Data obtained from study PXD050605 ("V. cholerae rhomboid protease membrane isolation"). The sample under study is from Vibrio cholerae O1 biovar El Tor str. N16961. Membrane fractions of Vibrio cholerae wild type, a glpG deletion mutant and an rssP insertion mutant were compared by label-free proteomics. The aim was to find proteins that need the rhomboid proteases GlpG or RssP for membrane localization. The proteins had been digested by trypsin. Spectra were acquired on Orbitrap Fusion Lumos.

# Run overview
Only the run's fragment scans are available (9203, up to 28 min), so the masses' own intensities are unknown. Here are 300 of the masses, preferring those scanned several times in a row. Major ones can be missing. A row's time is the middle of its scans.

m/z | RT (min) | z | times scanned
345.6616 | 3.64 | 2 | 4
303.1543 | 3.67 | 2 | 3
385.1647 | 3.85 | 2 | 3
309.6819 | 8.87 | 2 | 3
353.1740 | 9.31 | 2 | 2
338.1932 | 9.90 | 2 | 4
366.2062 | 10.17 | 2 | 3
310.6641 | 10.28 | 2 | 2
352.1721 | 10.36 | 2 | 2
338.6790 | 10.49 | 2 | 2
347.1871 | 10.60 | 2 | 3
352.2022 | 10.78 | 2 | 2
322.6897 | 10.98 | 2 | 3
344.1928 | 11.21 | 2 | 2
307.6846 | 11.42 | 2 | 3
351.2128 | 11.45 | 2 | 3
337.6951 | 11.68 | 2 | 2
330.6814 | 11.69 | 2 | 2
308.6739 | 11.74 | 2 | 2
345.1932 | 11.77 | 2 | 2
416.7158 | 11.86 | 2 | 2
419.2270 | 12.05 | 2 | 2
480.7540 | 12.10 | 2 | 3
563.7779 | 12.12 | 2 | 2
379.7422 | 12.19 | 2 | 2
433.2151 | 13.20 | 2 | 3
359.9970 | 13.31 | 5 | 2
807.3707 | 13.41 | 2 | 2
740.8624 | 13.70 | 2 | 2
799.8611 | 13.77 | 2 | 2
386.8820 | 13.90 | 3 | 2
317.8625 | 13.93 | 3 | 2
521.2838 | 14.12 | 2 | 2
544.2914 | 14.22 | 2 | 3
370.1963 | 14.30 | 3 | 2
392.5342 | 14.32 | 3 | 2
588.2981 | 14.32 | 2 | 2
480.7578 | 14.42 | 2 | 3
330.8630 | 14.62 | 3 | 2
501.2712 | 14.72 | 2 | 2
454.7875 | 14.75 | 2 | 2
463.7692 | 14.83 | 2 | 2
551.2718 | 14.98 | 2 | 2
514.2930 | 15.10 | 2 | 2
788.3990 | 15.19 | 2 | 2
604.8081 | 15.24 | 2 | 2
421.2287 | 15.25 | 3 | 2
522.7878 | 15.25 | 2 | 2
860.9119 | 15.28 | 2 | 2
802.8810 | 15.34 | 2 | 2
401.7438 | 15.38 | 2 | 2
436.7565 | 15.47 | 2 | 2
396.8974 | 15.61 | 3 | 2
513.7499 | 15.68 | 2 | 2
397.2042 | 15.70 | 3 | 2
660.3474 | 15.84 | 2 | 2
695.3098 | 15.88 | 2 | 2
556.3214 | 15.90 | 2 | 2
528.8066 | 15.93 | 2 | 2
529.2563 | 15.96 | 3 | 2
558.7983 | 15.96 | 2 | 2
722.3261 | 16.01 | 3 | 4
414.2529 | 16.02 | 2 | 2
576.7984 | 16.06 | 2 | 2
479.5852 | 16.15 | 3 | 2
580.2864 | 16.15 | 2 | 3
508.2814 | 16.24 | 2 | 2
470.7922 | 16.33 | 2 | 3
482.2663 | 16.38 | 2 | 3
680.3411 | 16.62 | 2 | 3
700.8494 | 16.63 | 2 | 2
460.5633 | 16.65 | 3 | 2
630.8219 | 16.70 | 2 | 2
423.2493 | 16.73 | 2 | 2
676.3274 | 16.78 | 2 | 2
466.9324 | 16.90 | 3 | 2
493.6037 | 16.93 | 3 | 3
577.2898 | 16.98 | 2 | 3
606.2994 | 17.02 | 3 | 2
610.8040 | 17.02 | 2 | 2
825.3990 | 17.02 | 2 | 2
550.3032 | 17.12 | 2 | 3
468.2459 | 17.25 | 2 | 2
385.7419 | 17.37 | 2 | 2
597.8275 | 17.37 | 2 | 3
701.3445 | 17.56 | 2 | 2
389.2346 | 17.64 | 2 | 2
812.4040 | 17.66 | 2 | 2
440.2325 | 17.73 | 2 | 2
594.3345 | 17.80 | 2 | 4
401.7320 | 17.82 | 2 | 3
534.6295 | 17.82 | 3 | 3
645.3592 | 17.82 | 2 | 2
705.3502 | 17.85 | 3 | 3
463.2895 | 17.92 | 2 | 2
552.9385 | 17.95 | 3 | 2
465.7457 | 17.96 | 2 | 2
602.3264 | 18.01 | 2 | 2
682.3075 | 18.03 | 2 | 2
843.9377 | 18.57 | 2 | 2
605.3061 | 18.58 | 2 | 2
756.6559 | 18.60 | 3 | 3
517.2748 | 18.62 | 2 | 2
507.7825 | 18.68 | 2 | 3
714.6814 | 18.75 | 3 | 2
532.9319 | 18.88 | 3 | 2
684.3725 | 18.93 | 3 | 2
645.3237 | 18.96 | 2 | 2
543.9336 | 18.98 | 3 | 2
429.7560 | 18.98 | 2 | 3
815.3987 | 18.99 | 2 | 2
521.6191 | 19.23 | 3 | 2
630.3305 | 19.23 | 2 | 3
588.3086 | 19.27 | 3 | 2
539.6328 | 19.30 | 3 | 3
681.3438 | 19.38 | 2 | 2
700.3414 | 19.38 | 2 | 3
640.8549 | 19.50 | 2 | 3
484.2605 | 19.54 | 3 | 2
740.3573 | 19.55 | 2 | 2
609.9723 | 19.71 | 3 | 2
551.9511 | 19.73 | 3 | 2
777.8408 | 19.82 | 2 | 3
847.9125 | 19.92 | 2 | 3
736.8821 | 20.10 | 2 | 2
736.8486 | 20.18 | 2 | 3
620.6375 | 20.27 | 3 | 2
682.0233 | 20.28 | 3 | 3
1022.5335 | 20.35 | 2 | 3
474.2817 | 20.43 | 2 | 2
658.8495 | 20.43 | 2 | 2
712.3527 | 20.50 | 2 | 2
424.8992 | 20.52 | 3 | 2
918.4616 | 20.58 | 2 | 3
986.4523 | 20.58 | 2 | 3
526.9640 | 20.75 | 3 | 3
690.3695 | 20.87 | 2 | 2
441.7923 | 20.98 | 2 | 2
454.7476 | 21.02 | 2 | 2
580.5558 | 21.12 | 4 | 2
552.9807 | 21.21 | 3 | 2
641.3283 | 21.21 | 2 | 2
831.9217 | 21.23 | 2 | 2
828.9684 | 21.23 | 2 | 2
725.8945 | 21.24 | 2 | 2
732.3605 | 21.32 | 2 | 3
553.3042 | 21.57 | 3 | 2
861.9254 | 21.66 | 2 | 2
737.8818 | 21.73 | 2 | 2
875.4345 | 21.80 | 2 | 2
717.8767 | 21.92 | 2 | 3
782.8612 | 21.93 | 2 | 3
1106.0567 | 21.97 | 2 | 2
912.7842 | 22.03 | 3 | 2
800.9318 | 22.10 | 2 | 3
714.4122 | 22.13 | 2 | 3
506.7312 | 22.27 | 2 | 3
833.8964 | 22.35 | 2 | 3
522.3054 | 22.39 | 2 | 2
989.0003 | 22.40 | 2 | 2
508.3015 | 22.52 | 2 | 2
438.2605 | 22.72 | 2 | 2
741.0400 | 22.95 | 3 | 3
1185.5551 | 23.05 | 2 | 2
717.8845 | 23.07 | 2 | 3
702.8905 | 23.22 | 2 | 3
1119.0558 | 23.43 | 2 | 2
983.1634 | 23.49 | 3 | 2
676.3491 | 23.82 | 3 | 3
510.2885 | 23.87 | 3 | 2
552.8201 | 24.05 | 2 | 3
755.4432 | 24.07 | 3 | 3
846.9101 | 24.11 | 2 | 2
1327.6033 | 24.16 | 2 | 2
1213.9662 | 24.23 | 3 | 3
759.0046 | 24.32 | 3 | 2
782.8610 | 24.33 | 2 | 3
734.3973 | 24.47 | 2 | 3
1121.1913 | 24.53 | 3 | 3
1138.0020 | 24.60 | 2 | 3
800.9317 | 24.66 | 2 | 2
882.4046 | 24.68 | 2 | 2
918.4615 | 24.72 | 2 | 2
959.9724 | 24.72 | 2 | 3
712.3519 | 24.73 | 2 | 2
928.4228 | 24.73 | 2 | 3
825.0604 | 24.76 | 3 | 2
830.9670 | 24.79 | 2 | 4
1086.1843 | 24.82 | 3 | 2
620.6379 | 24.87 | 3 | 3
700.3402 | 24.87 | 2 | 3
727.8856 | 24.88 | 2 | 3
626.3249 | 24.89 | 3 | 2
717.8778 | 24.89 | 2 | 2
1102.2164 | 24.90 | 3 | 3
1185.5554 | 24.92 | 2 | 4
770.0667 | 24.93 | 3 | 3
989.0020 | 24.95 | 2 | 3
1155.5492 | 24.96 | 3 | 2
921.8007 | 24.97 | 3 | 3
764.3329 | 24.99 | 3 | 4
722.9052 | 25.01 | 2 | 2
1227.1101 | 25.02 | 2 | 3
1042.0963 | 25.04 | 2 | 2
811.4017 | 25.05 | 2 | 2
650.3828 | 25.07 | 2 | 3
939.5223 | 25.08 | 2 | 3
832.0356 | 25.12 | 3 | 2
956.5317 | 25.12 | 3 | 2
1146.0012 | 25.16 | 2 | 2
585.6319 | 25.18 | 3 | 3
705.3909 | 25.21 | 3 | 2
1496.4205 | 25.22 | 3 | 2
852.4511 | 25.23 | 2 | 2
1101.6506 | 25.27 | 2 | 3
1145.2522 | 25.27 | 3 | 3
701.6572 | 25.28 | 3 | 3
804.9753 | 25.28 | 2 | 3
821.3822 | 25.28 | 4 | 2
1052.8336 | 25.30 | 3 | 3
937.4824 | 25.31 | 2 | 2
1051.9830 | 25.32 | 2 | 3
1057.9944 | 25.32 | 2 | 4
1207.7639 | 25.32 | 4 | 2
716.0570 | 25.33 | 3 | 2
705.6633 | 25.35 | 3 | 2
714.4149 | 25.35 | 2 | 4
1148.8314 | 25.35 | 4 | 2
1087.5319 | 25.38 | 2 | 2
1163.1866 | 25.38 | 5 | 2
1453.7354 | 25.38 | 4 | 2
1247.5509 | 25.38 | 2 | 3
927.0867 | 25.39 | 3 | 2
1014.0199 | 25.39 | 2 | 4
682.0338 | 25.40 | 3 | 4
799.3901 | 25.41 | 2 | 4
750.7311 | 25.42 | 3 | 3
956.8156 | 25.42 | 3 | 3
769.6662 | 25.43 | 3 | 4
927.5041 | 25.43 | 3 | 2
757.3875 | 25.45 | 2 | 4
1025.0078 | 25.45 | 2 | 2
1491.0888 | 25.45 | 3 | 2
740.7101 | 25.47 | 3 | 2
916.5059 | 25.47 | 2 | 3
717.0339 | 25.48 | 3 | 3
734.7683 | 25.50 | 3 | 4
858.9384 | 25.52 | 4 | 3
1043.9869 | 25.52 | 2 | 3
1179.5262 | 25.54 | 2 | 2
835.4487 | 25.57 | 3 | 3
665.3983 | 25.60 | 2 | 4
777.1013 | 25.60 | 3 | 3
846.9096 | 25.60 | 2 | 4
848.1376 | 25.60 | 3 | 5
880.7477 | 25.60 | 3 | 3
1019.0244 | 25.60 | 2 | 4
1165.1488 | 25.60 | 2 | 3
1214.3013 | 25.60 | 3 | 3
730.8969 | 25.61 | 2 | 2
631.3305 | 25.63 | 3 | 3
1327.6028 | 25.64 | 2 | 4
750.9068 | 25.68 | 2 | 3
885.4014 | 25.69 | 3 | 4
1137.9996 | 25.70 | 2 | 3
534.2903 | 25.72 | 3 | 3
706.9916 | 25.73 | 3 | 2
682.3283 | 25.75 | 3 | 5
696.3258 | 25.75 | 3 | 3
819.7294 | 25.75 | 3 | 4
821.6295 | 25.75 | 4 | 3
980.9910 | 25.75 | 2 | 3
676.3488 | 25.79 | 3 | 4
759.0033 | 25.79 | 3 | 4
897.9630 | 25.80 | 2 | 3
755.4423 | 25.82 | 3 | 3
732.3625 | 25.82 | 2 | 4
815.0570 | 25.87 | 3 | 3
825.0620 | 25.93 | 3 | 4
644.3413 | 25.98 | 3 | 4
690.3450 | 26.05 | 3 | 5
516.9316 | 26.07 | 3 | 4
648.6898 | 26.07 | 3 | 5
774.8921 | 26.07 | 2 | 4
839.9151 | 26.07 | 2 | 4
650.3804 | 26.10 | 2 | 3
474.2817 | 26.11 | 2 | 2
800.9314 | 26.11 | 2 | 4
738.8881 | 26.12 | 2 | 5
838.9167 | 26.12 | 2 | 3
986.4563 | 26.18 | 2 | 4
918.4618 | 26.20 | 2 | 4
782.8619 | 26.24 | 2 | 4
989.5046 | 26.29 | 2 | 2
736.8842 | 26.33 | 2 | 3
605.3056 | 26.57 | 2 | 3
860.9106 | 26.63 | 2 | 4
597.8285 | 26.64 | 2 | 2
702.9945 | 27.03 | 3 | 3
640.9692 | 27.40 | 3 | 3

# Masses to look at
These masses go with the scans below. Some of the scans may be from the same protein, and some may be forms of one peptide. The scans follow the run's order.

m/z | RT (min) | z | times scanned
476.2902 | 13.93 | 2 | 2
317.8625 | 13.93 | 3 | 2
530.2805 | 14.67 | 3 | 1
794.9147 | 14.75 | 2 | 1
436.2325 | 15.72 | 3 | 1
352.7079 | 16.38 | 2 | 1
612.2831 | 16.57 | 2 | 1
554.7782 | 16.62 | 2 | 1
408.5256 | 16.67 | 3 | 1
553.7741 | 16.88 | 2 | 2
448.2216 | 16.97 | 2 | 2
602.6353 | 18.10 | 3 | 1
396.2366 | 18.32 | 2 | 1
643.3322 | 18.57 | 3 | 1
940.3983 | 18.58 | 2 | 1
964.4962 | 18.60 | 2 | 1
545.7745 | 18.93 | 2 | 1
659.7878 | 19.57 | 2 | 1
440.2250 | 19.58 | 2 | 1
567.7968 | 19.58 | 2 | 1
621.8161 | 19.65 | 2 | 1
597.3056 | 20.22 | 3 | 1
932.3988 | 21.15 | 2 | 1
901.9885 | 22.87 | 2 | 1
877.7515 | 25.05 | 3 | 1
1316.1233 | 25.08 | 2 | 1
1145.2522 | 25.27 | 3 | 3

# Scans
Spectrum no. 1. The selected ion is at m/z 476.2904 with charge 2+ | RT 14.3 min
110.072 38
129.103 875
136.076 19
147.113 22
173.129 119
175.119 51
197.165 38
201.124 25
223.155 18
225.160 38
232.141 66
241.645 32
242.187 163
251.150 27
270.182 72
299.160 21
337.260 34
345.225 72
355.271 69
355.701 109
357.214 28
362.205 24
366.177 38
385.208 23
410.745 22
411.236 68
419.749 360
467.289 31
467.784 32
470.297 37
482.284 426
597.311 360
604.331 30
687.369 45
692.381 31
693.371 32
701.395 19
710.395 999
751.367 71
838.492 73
Interpreted peaks:
| m/z | ion |
|---|---|
| 175.12 | y1 +R |
| 232.14 | y2 +G |
| 345.23 | y3 +L |
| 482.28 | y4 +H |
| 241.65 | y4++ |
| 597.31 | y5 +D |
| 299.16 | y5++ |
| 710.40 | y6 +L |
| 355.70 | y6++ |
| 838.49 | y7 +K |
| 419.75 | y7++ |
| 242.19 | b2 +LK |
| 355.27 | b3 +L |
| 470.30 | b4 +D |
| 692.38 | y6-H2O |
| 693.37 | y6-NH3 |
| 410.75 | y7-H2O++ |
| 411.24 | y7-NH3++ |
| 225.16 | b2-NH3 |
| 337.26 | b3-H2O |
| 467.29 | p-H2O++ |
| 223.16 | int(HL-CO) |
| 251.15 | int(HL) |
| 357.21 | int(KLD) |
| 366.18 | int(LDH) |
| 110.07 | Imm-H |
Candidate: LKLDHLGR - almost certain, 99%
From: Succinate dehydrogenase flavoprotein subunit (VC_2089, Q9KQB1)

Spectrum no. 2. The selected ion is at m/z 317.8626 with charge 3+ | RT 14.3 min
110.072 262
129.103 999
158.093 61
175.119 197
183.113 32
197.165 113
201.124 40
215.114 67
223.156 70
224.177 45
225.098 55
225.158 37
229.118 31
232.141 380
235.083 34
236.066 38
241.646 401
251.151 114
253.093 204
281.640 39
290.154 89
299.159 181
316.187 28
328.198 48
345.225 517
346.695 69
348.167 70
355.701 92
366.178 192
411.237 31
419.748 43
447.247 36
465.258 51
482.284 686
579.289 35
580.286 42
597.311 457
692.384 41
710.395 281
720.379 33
The same neutral mass as scan 1, at another charge and at about the same time. Shared peaks include that scan's y3, y4, y4++, y5, y5++, y6, y6++ and y7++.
Interpreted peaks:
| m/z | ion |
|---|---|
| 175.12 | y1 +R |
| 232.14 | y2 +G |
| 345.23 | y3 +L |
| 482.28 | y4 +H |
| 241.65 | y4++ |
| 597.31 | y5 +D |
| 299.16 | y5++ |
| 710.40 | y6 +L |
| 355.70 | y6++ |
| 419.75 | y7++ +K |
| 158.09 | y1-NH3 |
| 215.11 | y2-NH3 |
| 328.20 | y3-NH3 |
| 465.26 | y4-NH3 |
| 580.29 | y5-NH3 |
| 290.15 | y5-H2O++ |
| 692.38 | y6-H2O |
| 346.70 | y6-H2O++ |
| 411.24 | y7-NH3++ |
| 224.18 | b2-H2O |
| 225.16 | b2-NH3 |
| 201.12 | int(LD-CO) |
| 223.16 | int(HL-CO) |
| 225.10 | int(DH-CO) |
| 229.12 | int(LD) |
| 251.15 | int(HL) |
| 253.09 | int(DH) |
| 366.18 | int(LDH) |
| 110.07 | Imm-H |
Candidate: LKLDHLGR - almost certain, 99%
From: Succinate dehydrogenase flavoprotein subunit (VC_2089, Q9KQB1)

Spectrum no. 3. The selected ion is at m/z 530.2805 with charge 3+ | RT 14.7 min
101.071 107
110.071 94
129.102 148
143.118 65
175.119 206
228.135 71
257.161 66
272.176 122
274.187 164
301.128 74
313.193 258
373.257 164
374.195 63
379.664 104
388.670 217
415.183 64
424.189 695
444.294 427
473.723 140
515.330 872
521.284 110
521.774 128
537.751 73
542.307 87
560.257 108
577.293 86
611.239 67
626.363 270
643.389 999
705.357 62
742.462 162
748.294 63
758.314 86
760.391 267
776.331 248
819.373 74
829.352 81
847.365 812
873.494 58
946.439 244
Interpreted peaks:
| m/z | ion |
|---|---|
| 175.12 | y1 +R |
| 274.19 | y2 +V |
| 373.26 | y3 +V |
| 444.29 | y4 +A |
| 515.33 | y5 +A |
| 643.39 | y6 +Q |
| 742.46 | y7 +V |
| 374.20 | b3 +VHH |
| 560.26 | b5 +DA |
| 776.33 | b7 +SE |
| 388.67 | b7++ |
| 847.37 | b8 +A |
| 424.19 | b8++ |
| 946.44 | b9 +V |
| 473.72 | b9++ |
| 537.75 | b10++ +Q |
| 257.16 | y2-NH3 |
| 626.36 | y6-NH3 |
| 379.66 | b7-H2O++ |
| 829.35 | b8-H2O |
| 415.18 | b8-H2O++ |
| 819.37 | a8 |
| 228.14 | int(VQ) |
| 101.07 | Imm-Q |
| 110.07 | Imm-H |
Candidate: VHHDASEAVQAAVVR - almost certain, 99%
From: DNA-binding protein inhibitor Id-2-related protein (VC_1696, Q9KRE6)

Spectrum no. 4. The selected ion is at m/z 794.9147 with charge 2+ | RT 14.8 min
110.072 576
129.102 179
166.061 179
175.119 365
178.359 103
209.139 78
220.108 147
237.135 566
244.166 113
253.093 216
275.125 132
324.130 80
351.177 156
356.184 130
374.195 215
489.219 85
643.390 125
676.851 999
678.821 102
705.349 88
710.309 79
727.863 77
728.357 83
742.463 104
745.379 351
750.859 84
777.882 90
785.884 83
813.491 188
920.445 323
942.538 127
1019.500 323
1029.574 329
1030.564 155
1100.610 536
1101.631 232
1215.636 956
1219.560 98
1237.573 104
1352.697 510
The same neutral mass as scan 3, in a different charge state and at about the same time. The peaks in common include scan 3's b3, y1, y6 and y7.
Interpreted peaks:
| m/z | ion |
|---|---|
| 175.12 | y1 +R |
| 643.39 | y6 |
| 742.46 | y7 +V |
| 813.49 | y8 +A |
| 942.54 | y9 +E |
| 1029.57 | y10 +S |
| 1100.61 | y11 +A |
| 1215.64 | y12 +D |
| 1352.70 | y13 +H |
| 676.85 | y13++ |
| 745.38 | y14++ +H |
| 237.14 | b2 +VH |
| 374.20 | b3 +H |
| 489.22 | b4 +D |
| 356.18 | b3-H2O |
| 209.14 | a2 |
| 253.09 | int(HD) |
| 275.13 | int(HH) |
| 324.13 | int(HDA) |
| 110.07 | Imm-H |
Candidate: VHHDASEAVQAAVVR - almost certain, 99%
From: DNA-binding protein inhibitor Id-2-related protein (VC_1696, Q9KRE6)

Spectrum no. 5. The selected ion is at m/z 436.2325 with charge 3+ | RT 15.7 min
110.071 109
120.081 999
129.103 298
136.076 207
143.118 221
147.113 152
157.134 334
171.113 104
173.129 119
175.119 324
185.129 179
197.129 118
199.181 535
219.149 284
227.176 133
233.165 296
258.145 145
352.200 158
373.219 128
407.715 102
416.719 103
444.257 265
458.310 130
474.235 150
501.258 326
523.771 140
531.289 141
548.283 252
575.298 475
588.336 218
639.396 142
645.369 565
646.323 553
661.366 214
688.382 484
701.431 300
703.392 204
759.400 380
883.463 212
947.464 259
Interpreted peaks:
| m/z | ion |
|---|---|
| 175.12 | y1 +R |
| 703.39 | y6 |
| 352.20 | y6++ |
| 416.72 | y7++ +E |
| 947.46 | y8 +D |
| 474.24 | y8++ |
| 523.77 | y9++ +V |
| 639.40 | y6-CH4SO |
| 407.72 | y7-H2O++ |
| 883.46 | y8-CH4SO |
| 233.17 | a2 |
| 120.08 | Imm-F |
Candidate: IFVDEGPVM[Oxidation]KR - almost certain, 99%
From: Large ribosomal subunit protein uL22 (rplV, Q9KNY9)

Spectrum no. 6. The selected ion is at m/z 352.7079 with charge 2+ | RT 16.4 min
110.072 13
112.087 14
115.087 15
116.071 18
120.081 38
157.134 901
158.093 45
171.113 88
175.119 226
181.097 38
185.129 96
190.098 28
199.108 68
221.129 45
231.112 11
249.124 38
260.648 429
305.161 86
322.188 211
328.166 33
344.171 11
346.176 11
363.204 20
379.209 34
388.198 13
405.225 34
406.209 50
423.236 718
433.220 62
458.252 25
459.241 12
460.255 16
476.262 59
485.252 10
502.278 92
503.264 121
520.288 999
Interpreted peaks:
| m/z | ion |
|---|---|
| 175.12 | y1 +R |
| 406.21 | y4 +SGS |
| 171.11 | b2 +GL |
| 158.09 | y1-NH3 |
| 388.20 | y4-H2O |
| 112.09 | Imm-R-NH3 |
Candidate: GLKSGSR - less likely, 30%
From: Der GTPase-activating protein YihI (yihI, Q9KVM7), if the peptide is right

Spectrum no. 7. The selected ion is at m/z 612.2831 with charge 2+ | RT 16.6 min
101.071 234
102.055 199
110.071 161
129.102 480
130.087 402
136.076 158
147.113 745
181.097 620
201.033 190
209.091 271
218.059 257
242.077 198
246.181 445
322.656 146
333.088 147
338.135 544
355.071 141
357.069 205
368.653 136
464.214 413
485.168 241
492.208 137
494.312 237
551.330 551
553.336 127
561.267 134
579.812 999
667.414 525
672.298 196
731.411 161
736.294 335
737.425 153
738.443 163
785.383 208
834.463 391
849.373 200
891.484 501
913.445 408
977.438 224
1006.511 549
Interpreted peaks:
| m/z | ion |
|---|---|
| 147.11 | y1 +K |
| 494.31 | y4 +PHI |
| 551.33 | y5 +G |
| 834.46 | y7 +PW |
| 891.48 | y8 +G |
| 1006.51 | y9 +D |
| 218.06 | b2 +GC[Carbamidomethyl] |
| 333.09 | b3 +D |
| 129.10 | y1-H2O |
| 130.09 | y1-NH3 |
| 110.07 | Imm-H |
Candidate: GC[Carbamidomethyl]DGPWGPHIK - almost certain, 99%
From: Succinate dehydrogenase flavoprotein subunit (VC_2089, Q9KQB1)

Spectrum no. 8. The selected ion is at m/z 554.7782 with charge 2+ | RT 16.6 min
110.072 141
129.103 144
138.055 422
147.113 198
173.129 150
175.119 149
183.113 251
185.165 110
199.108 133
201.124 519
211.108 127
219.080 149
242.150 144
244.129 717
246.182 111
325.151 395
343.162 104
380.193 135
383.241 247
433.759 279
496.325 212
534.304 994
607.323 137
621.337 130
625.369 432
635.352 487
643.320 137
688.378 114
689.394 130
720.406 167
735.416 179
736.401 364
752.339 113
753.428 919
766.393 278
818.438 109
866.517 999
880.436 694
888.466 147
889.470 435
Interpreted peaks:
| m/z | ion |
|---|---|
| 175.12 | y1 +R |
| 534.30 | y4 +PVY |
| 635.35 | y5 +T |
| 766.39 | y6 +M |
| 880.44 | y7 +N |
| 343.16 | b3 +EVN |
| 211.11 | b2-H2O |
| 325.15 | b3-H2O |
| 201.12 | a2 |
Candidate: EVNMTPVYR - almost certain, 99%
From: Succinate dehydrogenase flavoprotein subunit (VC_2089, Q9KQB1)
Probably co-isolated: SGVIQELHVK/2 at m/z 555.32, with y1 147.11, b3 244.13, y2 246.18, y3 383.24, y4 496.33, y5 625.37, y6 753.43, y7 866.52

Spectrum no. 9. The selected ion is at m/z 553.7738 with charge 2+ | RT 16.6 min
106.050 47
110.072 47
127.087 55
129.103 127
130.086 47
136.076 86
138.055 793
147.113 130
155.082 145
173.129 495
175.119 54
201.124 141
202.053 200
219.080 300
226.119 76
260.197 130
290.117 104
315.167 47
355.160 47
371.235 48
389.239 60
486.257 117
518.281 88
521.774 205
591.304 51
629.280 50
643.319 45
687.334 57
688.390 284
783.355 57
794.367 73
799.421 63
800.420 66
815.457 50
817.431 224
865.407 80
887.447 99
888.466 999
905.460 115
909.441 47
Interpreted peaks:
| m/z | ion |
|---|---|
| 147.11 | y1 +K |
| 260.20 | y2 +L |
| 389.24 | y3 +E |
| 518.28 | y4 +E |
| 688.39 | y6 +GL |
| 817.43 | y7 +E |
| 888.47 | y8 +A |
| 219.08 | b2 +AM[Oxidation] |
| 290.12 | b3 +A |
| 129.10 | y1-H2O |
| 130.09 | y1-NH3 |
| 799.42 | y7-H2O |
| 155.08 | b2-CH4SO |
| 226.12 | b3-CH4SO |
| 355.16 | b4-CH4SO |
| 783.36 | b8-CH4SO |
| 521.77 | p-CH4SO++ |
Candidate: AM[Oxidation]AEGLEELK - almost certain, 99%
From: Succinate dehydrogenase flavoprotein subunit (VC_2089, Q9KQB1)

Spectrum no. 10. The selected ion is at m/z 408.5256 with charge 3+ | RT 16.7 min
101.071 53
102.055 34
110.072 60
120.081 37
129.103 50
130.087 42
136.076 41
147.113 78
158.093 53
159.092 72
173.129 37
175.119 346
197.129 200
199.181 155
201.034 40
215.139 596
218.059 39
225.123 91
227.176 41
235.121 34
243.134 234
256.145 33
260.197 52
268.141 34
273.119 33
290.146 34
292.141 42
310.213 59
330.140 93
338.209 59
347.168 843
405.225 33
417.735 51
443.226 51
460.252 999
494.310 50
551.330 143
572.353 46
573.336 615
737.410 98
Same neutral mass as scan 7, at another charge and at about the same time. The peaks in common include that scan's b2, y1, y4 and y5.
Interpreted peaks:
| m/z | ion |
|---|---|
| 147.11 | y1 +K |
| 260.20 | y2 +I |
| 494.31 | y4 +PH |
| 551.33 | y5 +G |
| 737.41 | y6 +W |
| 417.74 | y7++ +P |
| 218.06 | b2 +GC[Carbamidomethyl] |
| 129.10 | y1-H2O |
| 130.09 | y1-NH3 |
| 110.07 | Imm-H |
| 159.09 | Imm-W |
Candidate: GC[Carbamidomethyl]DGPWGPHIK - highly likely, 90%
From: Succinate dehydrogenase flavoprotein subunit (VC_2089, Q9KQB1)

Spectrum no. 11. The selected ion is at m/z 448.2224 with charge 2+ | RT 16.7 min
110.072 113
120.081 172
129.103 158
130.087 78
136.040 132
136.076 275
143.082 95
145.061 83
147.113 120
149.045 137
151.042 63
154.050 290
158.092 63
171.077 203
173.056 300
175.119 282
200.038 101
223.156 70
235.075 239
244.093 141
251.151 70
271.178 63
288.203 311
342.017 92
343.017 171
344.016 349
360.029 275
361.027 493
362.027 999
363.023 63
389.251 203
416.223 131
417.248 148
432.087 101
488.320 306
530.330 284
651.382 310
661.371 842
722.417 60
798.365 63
Interpreted peaks:
| m/z | ion |
|---|---|
| 175.12 | y1 +R |
| 288.20 | y2 +I |
| 417.25 | y3 +E |
| 530.33 | y4 +I |
| 661.37 | y5 +M |
| 235.08 | b2 +SM[Oxidation] |
| 158.09 | y1-NH3 |
| 271.18 | y2-NH3 |
| 171.08 | b2-CH4SO |
| 416.22 | p-CH4SO++ |
Candidate: SM[Oxidation]MIEIR - almost certain, 99%
From: Succinate dehydrogenase flavoprotein subunit (VC_2089, Q9KQB1)
Probably co-isolated: DGAYVTLR/2 at m/z 447.74, with b2 173.06, b3 244.09, y3 389.25, y4 488.32, y5 651.38, y6 722.42

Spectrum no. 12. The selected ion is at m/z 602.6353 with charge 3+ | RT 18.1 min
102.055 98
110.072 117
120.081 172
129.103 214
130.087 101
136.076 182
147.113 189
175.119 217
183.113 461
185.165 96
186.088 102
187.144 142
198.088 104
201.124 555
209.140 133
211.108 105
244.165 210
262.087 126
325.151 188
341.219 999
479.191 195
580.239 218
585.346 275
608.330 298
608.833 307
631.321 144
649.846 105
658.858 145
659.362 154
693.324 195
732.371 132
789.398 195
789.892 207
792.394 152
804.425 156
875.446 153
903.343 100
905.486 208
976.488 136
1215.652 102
Interpreted peaks:
| m/z | ion |
|---|---|
| 147.11 | y1 +K |
| 244.17 | y2 +P |
| 341.22 | y3 +P |
| 585.35 | y5 +PF |
| 1215.65 | y10 |
| 608.33 | y10++ |
| 658.86 | y11++ +T |
| 732.37 | y12++ +M[Oxidation] |
| 789.40 | y13++ +N |
| 129.10 | y1-H2O |
| 130.09 | y1-NH3 |
| 649.85 | y11-H2O++ |
| 211.11 | b2-H2O |
| 325.15 | b3-H2O |
| 102.06 | a1 |
| 201.12 | a2 |
| 262.09 | int(NM[Oxidation]) |
| 631.32 | int(PVYRD) |
| 120.08 | Imm-F |
| 136.08 | Imm-Y |
| 608.83 | y10++ isotope |
| 659.36 | y11++ isotope |
Candidate: EVNM[Oxidation]TPVYRDPFPPK - almost certain, 99%
From: Succinate dehydrogenase flavoprotein subunit (VC_2089, Q9KQB1)

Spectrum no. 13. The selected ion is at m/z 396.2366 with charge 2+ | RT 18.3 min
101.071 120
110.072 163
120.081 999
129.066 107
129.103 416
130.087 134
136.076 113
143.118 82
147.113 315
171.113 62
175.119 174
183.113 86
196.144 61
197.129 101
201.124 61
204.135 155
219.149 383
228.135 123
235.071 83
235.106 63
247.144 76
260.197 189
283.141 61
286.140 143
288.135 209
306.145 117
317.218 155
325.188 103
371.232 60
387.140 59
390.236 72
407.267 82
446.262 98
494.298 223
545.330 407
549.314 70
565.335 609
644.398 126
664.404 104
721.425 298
Interpreted peaks:
| m/z | ion |
|---|---|
| 147.11 | y1 +K |
| 260.20 | y2 +L |
| 317.22 | y3 +G |
| 446.26 | y4 +E |
| 545.33 | y5 +V |
| 644.40 | y6 +V |
| 247.14 | b2 +FV |
| 129.10 | y1-H2O |
| 130.09 | y1-NH3 |
| 219.15 | a2 |
| 143.12 | int(GL-CO) |
| 171.11 | int(GL) |
| 286.14 | int(VEG) |
| 120.08 | Imm-F |
Candidate: FVVEGLK - almost certain, 99%
From: 4-hydroxy-3-methylbut-2-enyl diphosphate reductase (ispH, Q9KU44)
Probably co-isolated: AGVASFIK/2 at m/z 396.74, with b2 129.07, b3 228.14, y3 407.27, y4 494.30, y5 565.34, y6 664.40, y7 721.43

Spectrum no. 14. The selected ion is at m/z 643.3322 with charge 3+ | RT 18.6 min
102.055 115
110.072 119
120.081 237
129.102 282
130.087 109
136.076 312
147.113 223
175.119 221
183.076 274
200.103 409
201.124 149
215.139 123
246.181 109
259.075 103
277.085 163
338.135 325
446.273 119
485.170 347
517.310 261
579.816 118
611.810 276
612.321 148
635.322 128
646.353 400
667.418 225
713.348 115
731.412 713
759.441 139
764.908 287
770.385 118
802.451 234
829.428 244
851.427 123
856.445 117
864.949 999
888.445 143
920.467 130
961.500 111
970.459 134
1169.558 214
Interpreted peaks:
| m/z | ion |
|---|---|
| 175.12 | y1 +R |
| 446.27 | y4 +SLA |
| 517.31 | y5 +A |
| 646.35 | y6 +E |
| 759.44 | y7 +I |
| 961.50 | y9 +SD |
| 764.91 | y15++ |
| 829.43 | y16++ +E |
| 864.95 | y17++ +A |
| 200.10 | b2 +AQ |
| 1169.56 | b12 |
| 920.47 | y18-NH3++ |
| 183.08 | b2-NH3 |
| 201.12 | int(SL) |
| 102.06 | Imm-E |
Candidate: AQAEARPATASDIEASLAR - almost certain, 99%
From: Succinate dehydrogenase flavoprotein subunit (VC_2089, Q9KQB1)

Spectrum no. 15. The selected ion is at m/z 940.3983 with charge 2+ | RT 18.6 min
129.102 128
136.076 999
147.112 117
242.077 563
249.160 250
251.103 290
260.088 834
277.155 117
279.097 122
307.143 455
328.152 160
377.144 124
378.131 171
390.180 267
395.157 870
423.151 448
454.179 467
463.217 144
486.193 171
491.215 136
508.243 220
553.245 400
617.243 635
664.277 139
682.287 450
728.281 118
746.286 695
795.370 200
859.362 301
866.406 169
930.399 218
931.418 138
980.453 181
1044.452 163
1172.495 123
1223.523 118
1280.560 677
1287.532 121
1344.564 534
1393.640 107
Interpreted peaks:
| m/z | ion |
|---|---|
| 147.11 | y1 +K |
| 307.14 | y2 +C[Carbamidomethyl] |
| 454.18 | y3 +M[Oxidation] |
| 617.24 | y4 +Y |
| 746.29 | y5 +E |
| 859.36 | y6 +I |
| 930.40 | y7 +A |
| 1044.45 | y8 +N |
| 1172.50 | y9 +Q |
| 1287.53 | y10 +D |
| 1344.56 | y11 +G |
| 260.09 | b3 +GSD |
| 423.15 | b4 +Y |
| 129.10 | y1-H2O |
| 390.18 | y3-CH4SO |
| 553.25 | y4-CH4SO |
| 682.29 | y5-CH4SO |
| 728.28 | y5-H2O |
| 795.37 | y6-CH4SO |
| 866.41 | y7-CH4SO |
| 980.45 | y8-CH4SO |
| 1280.56 | y11-CH4SO |
| 664.28 | y11-NH3++ |
| 1393.64 | y12-CH4SO |
| 242.08 | b3-H2O |
| 395.16 | a4 |
| 249.16 | int(YI-CO) |
| 251.10 | int(DY-CO) |
| 277.16 | int(YI) |
| 279.10 | int(DY) |
| 136.08 | Imm-Y |
Candidate: GSDYIGDQNAIEYM[Oxidation]C[Carbamidomethyl]K - almost certain, 99%
From: Succinate dehydrogenase flavoprotein subunit (VC_2089, Q9KQB1)

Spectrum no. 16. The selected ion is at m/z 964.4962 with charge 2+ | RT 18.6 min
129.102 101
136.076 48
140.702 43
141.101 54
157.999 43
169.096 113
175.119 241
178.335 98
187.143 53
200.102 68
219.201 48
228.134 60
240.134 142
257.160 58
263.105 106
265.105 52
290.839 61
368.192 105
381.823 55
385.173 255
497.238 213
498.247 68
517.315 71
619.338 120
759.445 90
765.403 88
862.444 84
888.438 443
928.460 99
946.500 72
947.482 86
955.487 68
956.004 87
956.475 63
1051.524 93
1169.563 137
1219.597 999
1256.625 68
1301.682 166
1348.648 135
The same neutral mass as scan 14, at another charge and at about the same time. The peaks in common include that scan's b2, b12, y1, y5 and y7.
Interpreted peaks:
| m/z | ion |
|---|---|
| 175.12 | y1 +R |
| 517.32 | y5 |
| 759.45 | y7 +IE |
| 1301.68 | y13 |
| 200.10 | b2 +AQ |
| 1169.56 | b12 |
| 955.49 | p-H2O++ |
| 956.00 | p-NH3++ |
Candidate: AQAEARPATASDIEASLAR - highly likely, 90%
From: Succinate dehydrogenase flavoprotein subunit (VC_2089, Q9KQB1)

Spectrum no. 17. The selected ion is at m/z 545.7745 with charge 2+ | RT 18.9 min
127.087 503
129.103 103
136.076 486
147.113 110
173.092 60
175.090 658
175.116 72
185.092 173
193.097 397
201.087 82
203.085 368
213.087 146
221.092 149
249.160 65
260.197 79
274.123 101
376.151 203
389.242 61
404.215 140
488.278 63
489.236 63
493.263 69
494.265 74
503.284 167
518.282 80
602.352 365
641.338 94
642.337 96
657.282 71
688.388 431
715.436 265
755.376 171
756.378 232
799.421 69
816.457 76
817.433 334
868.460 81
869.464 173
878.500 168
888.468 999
Compared with scan 9, the neutral mass is about 16.00 Da lighter. Shared peaks include that scan's y1, y2, y3, y4, y6, y7 and y8. Moved by the same mass: scan 9's b2 to 203.09, b3 to 274.12.
Interpreted peaks:
| m/z | ion |
|---|---|
| 147.11 | y1 +K |
| 260.20 | y2 +L |
| 389.24 | y3 +E |
| 518.28 | y4 +E |
| 688.39 | y6 +GL |
| 817.43 | y7 +E |
| 888.47 | y8 +A |
| 203.09 | b2 +AM |
| 274.12 | b3 +A |
| 129.10 | y1-H2O |
| 799.42 | y7-H2O |
| 175.09 | a2 |
| 173.09 | int(AE-CO) |
| 201.09 | int(AE) |
Candidate: AMAEGLEELK - almost certain, 99%
From: Succinate dehydrogenase flavoprotein subunit (VC_2089, Q9KQB1)

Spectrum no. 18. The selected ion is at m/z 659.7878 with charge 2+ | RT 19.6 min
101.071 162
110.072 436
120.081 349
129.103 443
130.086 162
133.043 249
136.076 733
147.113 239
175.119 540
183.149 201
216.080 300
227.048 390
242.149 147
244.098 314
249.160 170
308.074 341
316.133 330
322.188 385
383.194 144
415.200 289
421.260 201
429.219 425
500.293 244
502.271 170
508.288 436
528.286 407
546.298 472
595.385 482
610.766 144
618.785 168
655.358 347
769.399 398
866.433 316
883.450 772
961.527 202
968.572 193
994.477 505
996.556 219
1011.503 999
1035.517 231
Interpreted peaks:
| m/z | ion |
|---|---|
| 175.12 | y1 +R |
| 322.19 | y2 +F |
| 421.26 | y3 +V |
| 508.29 | y4 +S |
| 655.36 | y5 +F |
| 769.40 | y6 +N |
| 883.45 | y7 +N |
| 1011.50 | y8 +Q |
| 308.07 | b2 +C[Carbamidomethyl]M[Oxidation] |
| 994.48 | y8-NH3 |
| 133.04 | a1 |
| 101.07 | Imm-Q |
| 120.08 | Imm-F |
Candidate: C[Carbamidomethyl]M[Oxidation]QNNFSVFR - almost certain, 99%
From: Succinate dehydrogenase flavoprotein subunit (VC_2089, Q9KQB1)

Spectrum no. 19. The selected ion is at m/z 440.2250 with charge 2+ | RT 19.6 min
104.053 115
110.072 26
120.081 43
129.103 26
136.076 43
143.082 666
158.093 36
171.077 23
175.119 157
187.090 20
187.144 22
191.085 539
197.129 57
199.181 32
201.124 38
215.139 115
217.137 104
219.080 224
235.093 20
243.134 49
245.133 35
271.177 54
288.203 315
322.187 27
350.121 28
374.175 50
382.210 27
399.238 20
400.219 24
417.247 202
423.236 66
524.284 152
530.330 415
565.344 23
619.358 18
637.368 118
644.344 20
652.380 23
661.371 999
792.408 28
Compared with scan 11, this peptide measures about 15.99 Da lighter. The peaks in common include scan 11's y1, y2, y3, y4 and y5. Moved by the same mass: that scan's b2 to 219.08.
Interpreted peaks:
| m/z | ion |
|---|---|
| 175.12 | y1 +R |
| 288.20 | y2 +I |
| 417.25 | y3 +E |
| 530.33 | y4 +I |
| 661.37 | y5 +M |
| 792.41 | y6 +M |
| 219.08 | b2 +SM |
| 350.12 | b3 +M |
| 158.09 | y1-NH3 |
| 271.18 | y2-NH3 |
| 399.24 | y3-H2O |
| 400.22 | y3-NH3 |
| 644.34 | y5-NH3 |
| 322.19 | y5-H2O++ |
| 191.09 | a2 |
| 215.14 | int(IE-CO) |
| 217.14 | int(MI-CO) |
| 243.13 | int(IE) |
| 245.13 | int(MI) |
| 374.18 | int(MIE) |
| 104.05 | Imm-M |
Candidate: SMMIEIR - almost certain, 99%
From: Succinate dehydrogenase flavoprotein subunit (VC_2089, Q9KQB1)

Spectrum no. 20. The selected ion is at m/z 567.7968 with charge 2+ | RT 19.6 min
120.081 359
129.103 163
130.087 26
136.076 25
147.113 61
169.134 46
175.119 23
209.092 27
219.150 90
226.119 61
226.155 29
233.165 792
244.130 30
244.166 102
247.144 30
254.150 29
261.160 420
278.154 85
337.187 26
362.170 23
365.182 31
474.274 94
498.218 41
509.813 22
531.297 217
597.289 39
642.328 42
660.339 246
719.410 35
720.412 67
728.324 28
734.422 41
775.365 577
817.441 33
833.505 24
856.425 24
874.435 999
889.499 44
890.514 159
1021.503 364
Interpreted peaks:
| m/z | ion |
|---|---|
| 147.11 | y1 +K |
| 278.15 | y2 +M |
| 474.27 | y4 +PV |
| 531.30 | y5 +G |
| 660.34 | y6 +E |
| 775.37 | y7 +D |
| 874.44 | y8 +V |
| 1021.50 | y9 +F |
| 261.16 | b2 +IF |
| 129.10 | y1-H2O |
| 130.09 | y1-NH3 |
| 642.33 | y6-H2O |
| 856.43 | y8-H2O |
| 233.17 | a2 |
| 219.15 | int(FV-CO) |
| 247.14 | int(FV) |
| 254.15 | int(GPV) |
| 362.17 | int(FVD) |
| 120.08 | Imm-F |
Candidate: IFVDEGPVMK - almost certain, 99%
From: Large ribosomal subunit protein uL22 (rplV, Q9KNY9)

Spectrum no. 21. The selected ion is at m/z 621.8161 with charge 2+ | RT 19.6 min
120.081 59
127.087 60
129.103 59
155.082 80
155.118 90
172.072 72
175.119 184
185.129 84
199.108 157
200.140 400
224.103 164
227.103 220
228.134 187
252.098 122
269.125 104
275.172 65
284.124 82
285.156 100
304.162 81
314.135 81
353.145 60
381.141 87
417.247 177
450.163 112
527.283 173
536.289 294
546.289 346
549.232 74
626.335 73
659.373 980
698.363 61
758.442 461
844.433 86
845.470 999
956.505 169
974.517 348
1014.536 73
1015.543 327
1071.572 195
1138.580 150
Interpreted peaks:
| m/z | ion |
|---|---|
| 175.12 | y1 +R |
| 304.16 | y2 +E |
| 417.25 | y3 +L |
| 546.29 | y4 +E |
| 659.37 | y5 +I |
| 758.44 | y6 +V |
| 845.47 | y7 +S |
| 974.52 | y8 +E |
| 1071.57 | y9 +P |
| 536.29 | y9++ |
| 172.07 | b2 +NG |
| 269.13 | b3 +P |
| 956.51 | y8-H2O |
| 527.28 | y9-H2O++ |
| 252.10 | b3-NH3 |
| 381.14 | b4-NH3 |
| 127.09 | int(GP-CO) |
| 155.08 | int(GP) |
| 199.11 | int(PE-CO) |
| 227.10 | int(PE) |
| 284.12 | int(GPE) |
| 314.14 | int(PES) |
Candidate: NGPESVIELER - highly likely, 90%
From: Succinate dehydrogenase flavoprotein subunit (VC_2089, Q9KQB1)
Probably co-isolated: NIGIFAHVDAGK/2 at m/z 621.34, with b2 228.13, y3 275.17, b3 285.16, y8 844.43, y10 1014.54

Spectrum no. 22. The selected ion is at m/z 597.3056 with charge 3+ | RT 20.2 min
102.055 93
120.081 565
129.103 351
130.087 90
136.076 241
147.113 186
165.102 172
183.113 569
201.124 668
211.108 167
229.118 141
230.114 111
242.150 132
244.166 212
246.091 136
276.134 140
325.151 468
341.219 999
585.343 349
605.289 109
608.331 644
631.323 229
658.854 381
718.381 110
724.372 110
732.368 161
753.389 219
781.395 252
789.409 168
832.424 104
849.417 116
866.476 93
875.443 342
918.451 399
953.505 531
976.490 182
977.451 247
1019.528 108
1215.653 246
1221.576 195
Compared with scan 12, the neutral mass is about 15.99 Da lighter. The peaks in common include scan 12's y1, y2, y3, y5, y10, y10++ and y11++. Shifted by that mass, divided by the ion's charge: that scan's y12++ to 724.37, y13++ to 781.40.
Interpreted peaks:
| m/z | ion |
|---|---|
| 147.11 | y1 +K |
| 244.17 | y2 +P |
| 341.22 | y3 +P |
| 585.34 | y5 +PF |
| 1019.53 | y8 +YRD |
| 1215.65 | y10 +PV |
| 608.33 | y10++ |
| 658.85 | y11++ +T |
| 724.37 | y12++ +M |
| 781.40 | y13++ +N |
| 229.12 | b2 +EV |
| 129.10 | y1-H2O |
| 130.09 | y1-NH3 |
| 211.11 | b2-H2O |
| 325.15 | b3-H2O |
| 102.06 | a1 |
| 201.12 | a2 |
| 246.09 | int(NM) |
| 631.32 | int(PVYRD) |
| 120.08 | Imm-F |
| 136.08 | Imm-Y |
Candidate: EVNMTPVYRDPFPPK - almost certain, 99%
From: Succinate dehydrogenase flavoprotein subunit (VC_2089, Q9KQB1)

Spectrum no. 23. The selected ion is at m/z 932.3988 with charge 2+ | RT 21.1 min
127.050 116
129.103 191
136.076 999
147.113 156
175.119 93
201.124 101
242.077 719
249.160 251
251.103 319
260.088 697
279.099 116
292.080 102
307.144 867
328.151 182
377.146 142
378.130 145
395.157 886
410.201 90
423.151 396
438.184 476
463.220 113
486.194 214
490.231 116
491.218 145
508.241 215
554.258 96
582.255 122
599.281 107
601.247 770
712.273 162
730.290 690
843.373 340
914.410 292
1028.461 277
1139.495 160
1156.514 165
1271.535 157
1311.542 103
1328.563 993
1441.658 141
Compared with scan 15, this peptide measures about 16.00 Da lighter. Recurring here: that scan's b3, b4, y1 and y2. Shifted by that mass: that scan's y3 to 438.18, y4 to 601.25, y5 to 730.29, y6 to 843.37, y7 to 914.41.
Interpreted peaks:
| m/z | ion |
|---|---|
| 147.11 | y1 +K |
| 307.14 | y2 +C[Carbamidomethyl] |
| 438.18 | y3 +M |
| 601.25 | y4 +Y |
| 730.29 | y5 +E |
| 843.37 | y6 +I |
| 914.41 | y7 +A |
| 1028.46 | y8 +N |
| 1156.51 | y9 +Q |
| 1271.54 | y10 +D |
| 1328.56 | y11 +G |
| 1441.66 | y12 +I |
| 260.09 | b3 +GSD |
| 423.15 | b4 +Y |
| 129.10 | y1-H2O |
| 712.27 | y5-H2O |
| 1139.50 | y9-NH3 |
| 1311.54 | y11-NH3 |
| 127.05 | b2-H2O |
| 242.08 | b3-H2O |
| 395.16 | a4 |
| 251.10 | int(DY-CO) |
| 279.10 | int(DY) |
| 292.08 | int(MC[Carbamidomethyl]) |
| 136.08 | Imm-Y |
Candidate: GSDYIGDQNAIEYMC[Carbamidomethyl]K - almost certain, 99%
From: Succinate dehydrogenase flavoprotein subunit (VC_2089, Q9KQB1)

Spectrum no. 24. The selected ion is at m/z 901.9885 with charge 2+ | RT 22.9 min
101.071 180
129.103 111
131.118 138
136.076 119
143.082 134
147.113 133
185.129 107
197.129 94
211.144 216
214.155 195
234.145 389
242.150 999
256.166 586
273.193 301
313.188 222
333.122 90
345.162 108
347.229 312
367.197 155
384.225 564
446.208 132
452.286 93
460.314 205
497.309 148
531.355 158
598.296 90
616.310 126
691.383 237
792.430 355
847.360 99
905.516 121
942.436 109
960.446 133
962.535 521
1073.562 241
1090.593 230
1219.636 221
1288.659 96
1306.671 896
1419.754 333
Interpreted peaks:
| m/z | ion |
|---|---|
| 147.11 | y1 +K |
| 234.15 | y2 +S |
| 347.23 | y3 +L |
| 460.31 | y4 +L |
| 531.36 | y5 +A |
| 691.38 | y6 +C[Carbamidomethyl] |
| 792.43 | y7 +T |
| 905.52 | y8 +L |
| 962.54 | y9 +G |
| 1090.59 | y10 +Q |
| 1219.64 | y11 +E |
| 1306.67 | y12 +S |
| 1419.75 | y13 +I |
| 143.08 | b2 +AA |
| 256.17 | b3 +L |
| 384.23 | b4 +Q |
| 497.31 | b5 +I |
| 129.10 | y1-H2O |
| 1073.56 | y10-NH3 |
| 1288.66 | y12-H2O |
| 367.20 | b4-NH3 |
| 185.13 | int(AL) |
| 214.16 | int(LQ-CO) |
| 242.15 | int(LQ) |
| 313.19 | int(ALQ) |
| 333.12 | int(TC[Carbamidomethyl]A) |
| 345.16 | int(C[Carbamidomethyl]AL) |
| 446.21 | int(LTC[Carbamidomethyl]A) |
| 101.07 | Imm-Q |
Candidate: AALQISEQGLTC[Carbamidomethyl]ALLSK - almost certain, 99%
From: Succinate dehydrogenase flavoprotein subunit (VC_2089, Q9KQB1)

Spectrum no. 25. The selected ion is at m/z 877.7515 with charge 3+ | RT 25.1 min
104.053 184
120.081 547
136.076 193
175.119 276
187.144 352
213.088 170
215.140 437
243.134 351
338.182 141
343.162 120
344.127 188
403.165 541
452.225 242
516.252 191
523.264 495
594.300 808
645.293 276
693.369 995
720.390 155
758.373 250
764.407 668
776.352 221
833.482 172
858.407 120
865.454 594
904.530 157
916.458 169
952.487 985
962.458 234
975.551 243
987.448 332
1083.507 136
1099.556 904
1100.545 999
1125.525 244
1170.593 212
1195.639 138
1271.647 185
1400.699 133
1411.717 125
Interpreted peaks:
| m/z | ion |
|---|---|
| 175.12 | y1 +R |
| 338.18 | y2 +Y |
| 452.23 | y3 +N |
| 523.26 | y4 +A |
| 594.30 | y5 +A |
| 693.37 | y6 +V |
| 764.41 | y7 +A |
| 865.45 | y8 +T |
| 952.49 | y9 +S |
| 1099.56 | y10 +F |
| 1170.59 | y11 +A |
| 1271.65 | y12 +T |
| 243.13 | b2 +IE |
| 403.17 | b3 +C[Carbamidomethyl] |
| 516.25 | b4 +L |
| 645.29 | b5 +E |
| 758.37 | b6 +L |
| 987.45 | b8 +DN |
| 1083.51 | b9-NH3 |
| 215.14 | a2 |
| 343.16 | int(LDN) |
| 104.05 | Imm-M |
| 120.08 | Imm-F |
| 136.08 | Imm-Y |
Candidate: IEC[Carbamidomethyl]LELDNLMETAFSTAVAANYR - almost certain, 99%
From: Succinate dehydrogenase flavoprotein subunit (VC_2089, Q9KQB1)
Probably co-isolated: TLETDGYAAIQVTTGSK/2 at m/z 877.94, with y7 720.39, y10 975.55, y12 1195.64, y14 1411.72

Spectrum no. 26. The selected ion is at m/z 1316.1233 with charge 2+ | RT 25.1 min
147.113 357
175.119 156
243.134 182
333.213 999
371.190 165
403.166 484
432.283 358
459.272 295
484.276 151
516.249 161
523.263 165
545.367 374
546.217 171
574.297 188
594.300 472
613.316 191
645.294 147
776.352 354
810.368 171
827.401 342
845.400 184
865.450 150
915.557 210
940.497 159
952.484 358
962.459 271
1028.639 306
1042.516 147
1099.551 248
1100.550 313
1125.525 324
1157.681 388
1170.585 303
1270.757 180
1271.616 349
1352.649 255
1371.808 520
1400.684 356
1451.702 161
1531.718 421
The same neutral mass as scan 25, at another charge and at about the same time. Recurring here: scan 25's b5, y1, y4, y5, y8, y9, y10 and y11.
Interpreted peaks:
| m/z | ion |
|---|---|
| 175.12 | y1 +R |
| 523.26 | y4 +ANY |
| 594.30 | y5 +A |
| 865.45 | y8 +TAV |
| 952.48 | y9 +S |
| 1099.55 | y10 +F |
| 1170.59 | y11 +A |
| 1400.68 | y13 +ET |
| 1531.72 | y14 +M |
| 243.13 | b2 +IE |
| 403.17 | b3 +C[Carbamidomethyl] |
| 516.25 | b4 +L |
| 645.29 | b5 +E |
| 1100.55 | y10 isotope |
Candidate: IEC[Carbamidomethyl]LELDNLMETAFSTAVAANYR - almost certain, 99%
From: Succinate dehydrogenase flavoprotein subunit (VC_2089, Q9KQB1)

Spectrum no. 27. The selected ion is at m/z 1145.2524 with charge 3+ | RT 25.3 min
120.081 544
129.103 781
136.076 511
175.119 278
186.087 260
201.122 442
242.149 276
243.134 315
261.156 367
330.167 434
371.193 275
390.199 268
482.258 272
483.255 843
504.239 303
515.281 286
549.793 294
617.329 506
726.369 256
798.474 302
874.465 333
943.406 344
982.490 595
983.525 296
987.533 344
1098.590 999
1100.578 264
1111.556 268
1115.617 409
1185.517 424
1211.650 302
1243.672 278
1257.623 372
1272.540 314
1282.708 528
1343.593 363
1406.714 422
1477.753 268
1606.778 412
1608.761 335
Interpreted peaks: nothing assigned
Candidate: not identified
Several fragments fit a peptide of similar m/z: KATVDLGLNADIALGDGTVSTYFQHDILNENK/3 at m/z 1144.91, with y2 261.16, y3 390.20, y4 504.24, b5 515.28, y5 617.33, b8 798.47, y8 982.49, y10 1257.62, b13 1282.71, y13 1608.76

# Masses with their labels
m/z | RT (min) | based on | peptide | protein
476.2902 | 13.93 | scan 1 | LKLDHLGR | Succinate dehydrogenase flavoprotein subunit (Q9KQB1)
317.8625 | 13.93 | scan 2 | LKLDHLGR | Succinate dehydrogenase flavoprotein subunit (Q9KQB1)
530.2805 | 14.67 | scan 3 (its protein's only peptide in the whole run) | VHHDASEAVQAAVVR | DNA-binding protein inhibitor Id-2-related protein (Q9KRE6) (rests on one peptide)
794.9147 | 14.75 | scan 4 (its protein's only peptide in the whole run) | VHHDASEAVQAAVVR | DNA-binding protein inhibitor Id-2-related protein (Q9KRE6) (rests on one peptide)
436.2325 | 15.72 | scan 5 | IFVDEGPVM[Oxidation]KR | rplV
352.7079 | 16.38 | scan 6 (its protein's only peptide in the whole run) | GLKSGSR (only a guess) | yihI, if the peptide is right (rests on one peptide)
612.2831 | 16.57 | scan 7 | GC[Carbamidomethyl]DGPWGPHIK | Succinate dehydrogenase flavoprotein subunit (Q9KQB1)
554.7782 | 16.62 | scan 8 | EVNMTPVYR | Succinate dehydrogenase flavoprotein subunit (Q9KQB1)
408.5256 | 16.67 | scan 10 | GC[Carbamidomethyl]DGPWGPHIK | Succinate dehydrogenase flavoprotein subunit (Q9KQB1)
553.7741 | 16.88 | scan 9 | AM[Oxidation]AEGLEELK | Succinate dehydrogenase flavoprotein subunit (Q9KQB1)
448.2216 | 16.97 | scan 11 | SM[Oxidation]MIEIR | Succinate dehydrogenase flavoprotein subunit (Q9KQB1)
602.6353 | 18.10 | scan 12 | EVNM[Oxidation]TPVYRDPFPPK | Succinate dehydrogenase flavoprotein subunit (Q9KQB1)
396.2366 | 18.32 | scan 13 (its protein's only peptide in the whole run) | FVVEGLK | ispH (rests on one peptide)
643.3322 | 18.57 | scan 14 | AQAEARPATASDIEASLAR | Succinate dehydrogenase flavoprotein subunit (Q9KQB1)
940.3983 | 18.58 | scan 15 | GSDYIGDQNAIEYM[Oxidation]C[Carbamidomethyl]K | Succinate dehydrogenase flavoprotein subunit (Q9KQB1)
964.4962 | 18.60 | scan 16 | AQAEARPATASDIEASLAR | Succinate dehydrogenase flavoprotein subunit (Q9KQB1)
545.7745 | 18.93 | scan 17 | AMAEGLEELK | Succinate dehydrogenase flavoprotein subunit (Q9KQB1)
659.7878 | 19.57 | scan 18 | C[Carbamidomethyl]M[Oxidation]QNNFSVFR | Succinate dehydrogenase flavoprotein subunit (Q9KQB1)
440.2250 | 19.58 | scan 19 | SMMIEIR | Succinate dehydrogenase flavoprotein subunit (Q9KQB1)
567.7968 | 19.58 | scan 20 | IFVDEGPVMK | rplV
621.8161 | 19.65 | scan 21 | NGPESVIELER | Succinate dehydrogenase flavoprotein subunit (Q9KQB1)
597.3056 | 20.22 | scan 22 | EVNMTPVYRDPFPPK | Succinate dehydrogenase flavoprotein subunit (Q9KQB1)
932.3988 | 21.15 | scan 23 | GSDYIGDQNAIEYMC[Carbamidomethyl]K | Succinate dehydrogenase flavoprotein subunit (Q9KQB1)
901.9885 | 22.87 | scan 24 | AALQISEQGLTC[Carbamidomethyl]ALLSK | Succinate dehydrogenase flavoprotein subunit (Q9KQB1)
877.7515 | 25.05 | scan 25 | IEC[Carbamidomethyl]LELDNLMETAFSTAVAANYR | Succinate dehydrogenase flavoprotein subunit (Q9KQB1)
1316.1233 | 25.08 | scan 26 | IEC[Carbamidomethyl]LELDNLMETAFSTAVAANYR | Succinate dehydrogenase flavoprotein subunit (Q9KQB1)
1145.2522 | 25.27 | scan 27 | unknown | -

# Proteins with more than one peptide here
- Scans 1, 2, 7, 8, 9, 10, 11, 12, 14, 15, 16, 17, 18, 19, 21, 22, 23, 24, 25 and 26: 12 peptides of Succinate dehydrogenase flavoprotein subunit (VC_2089, Q9KQB1). These scans cover residues 22-38, 75-101, 292-298, 302-320, 425-443, 466-475, 479-488, 511-533 and 570-584 of its 588 residues.
- Scans 5 and 20: 2 peptides of Large ribosomal subunit protein uL22 (rplV, Q9KNY9). These scans cover residues 74-84 of its 110 residues.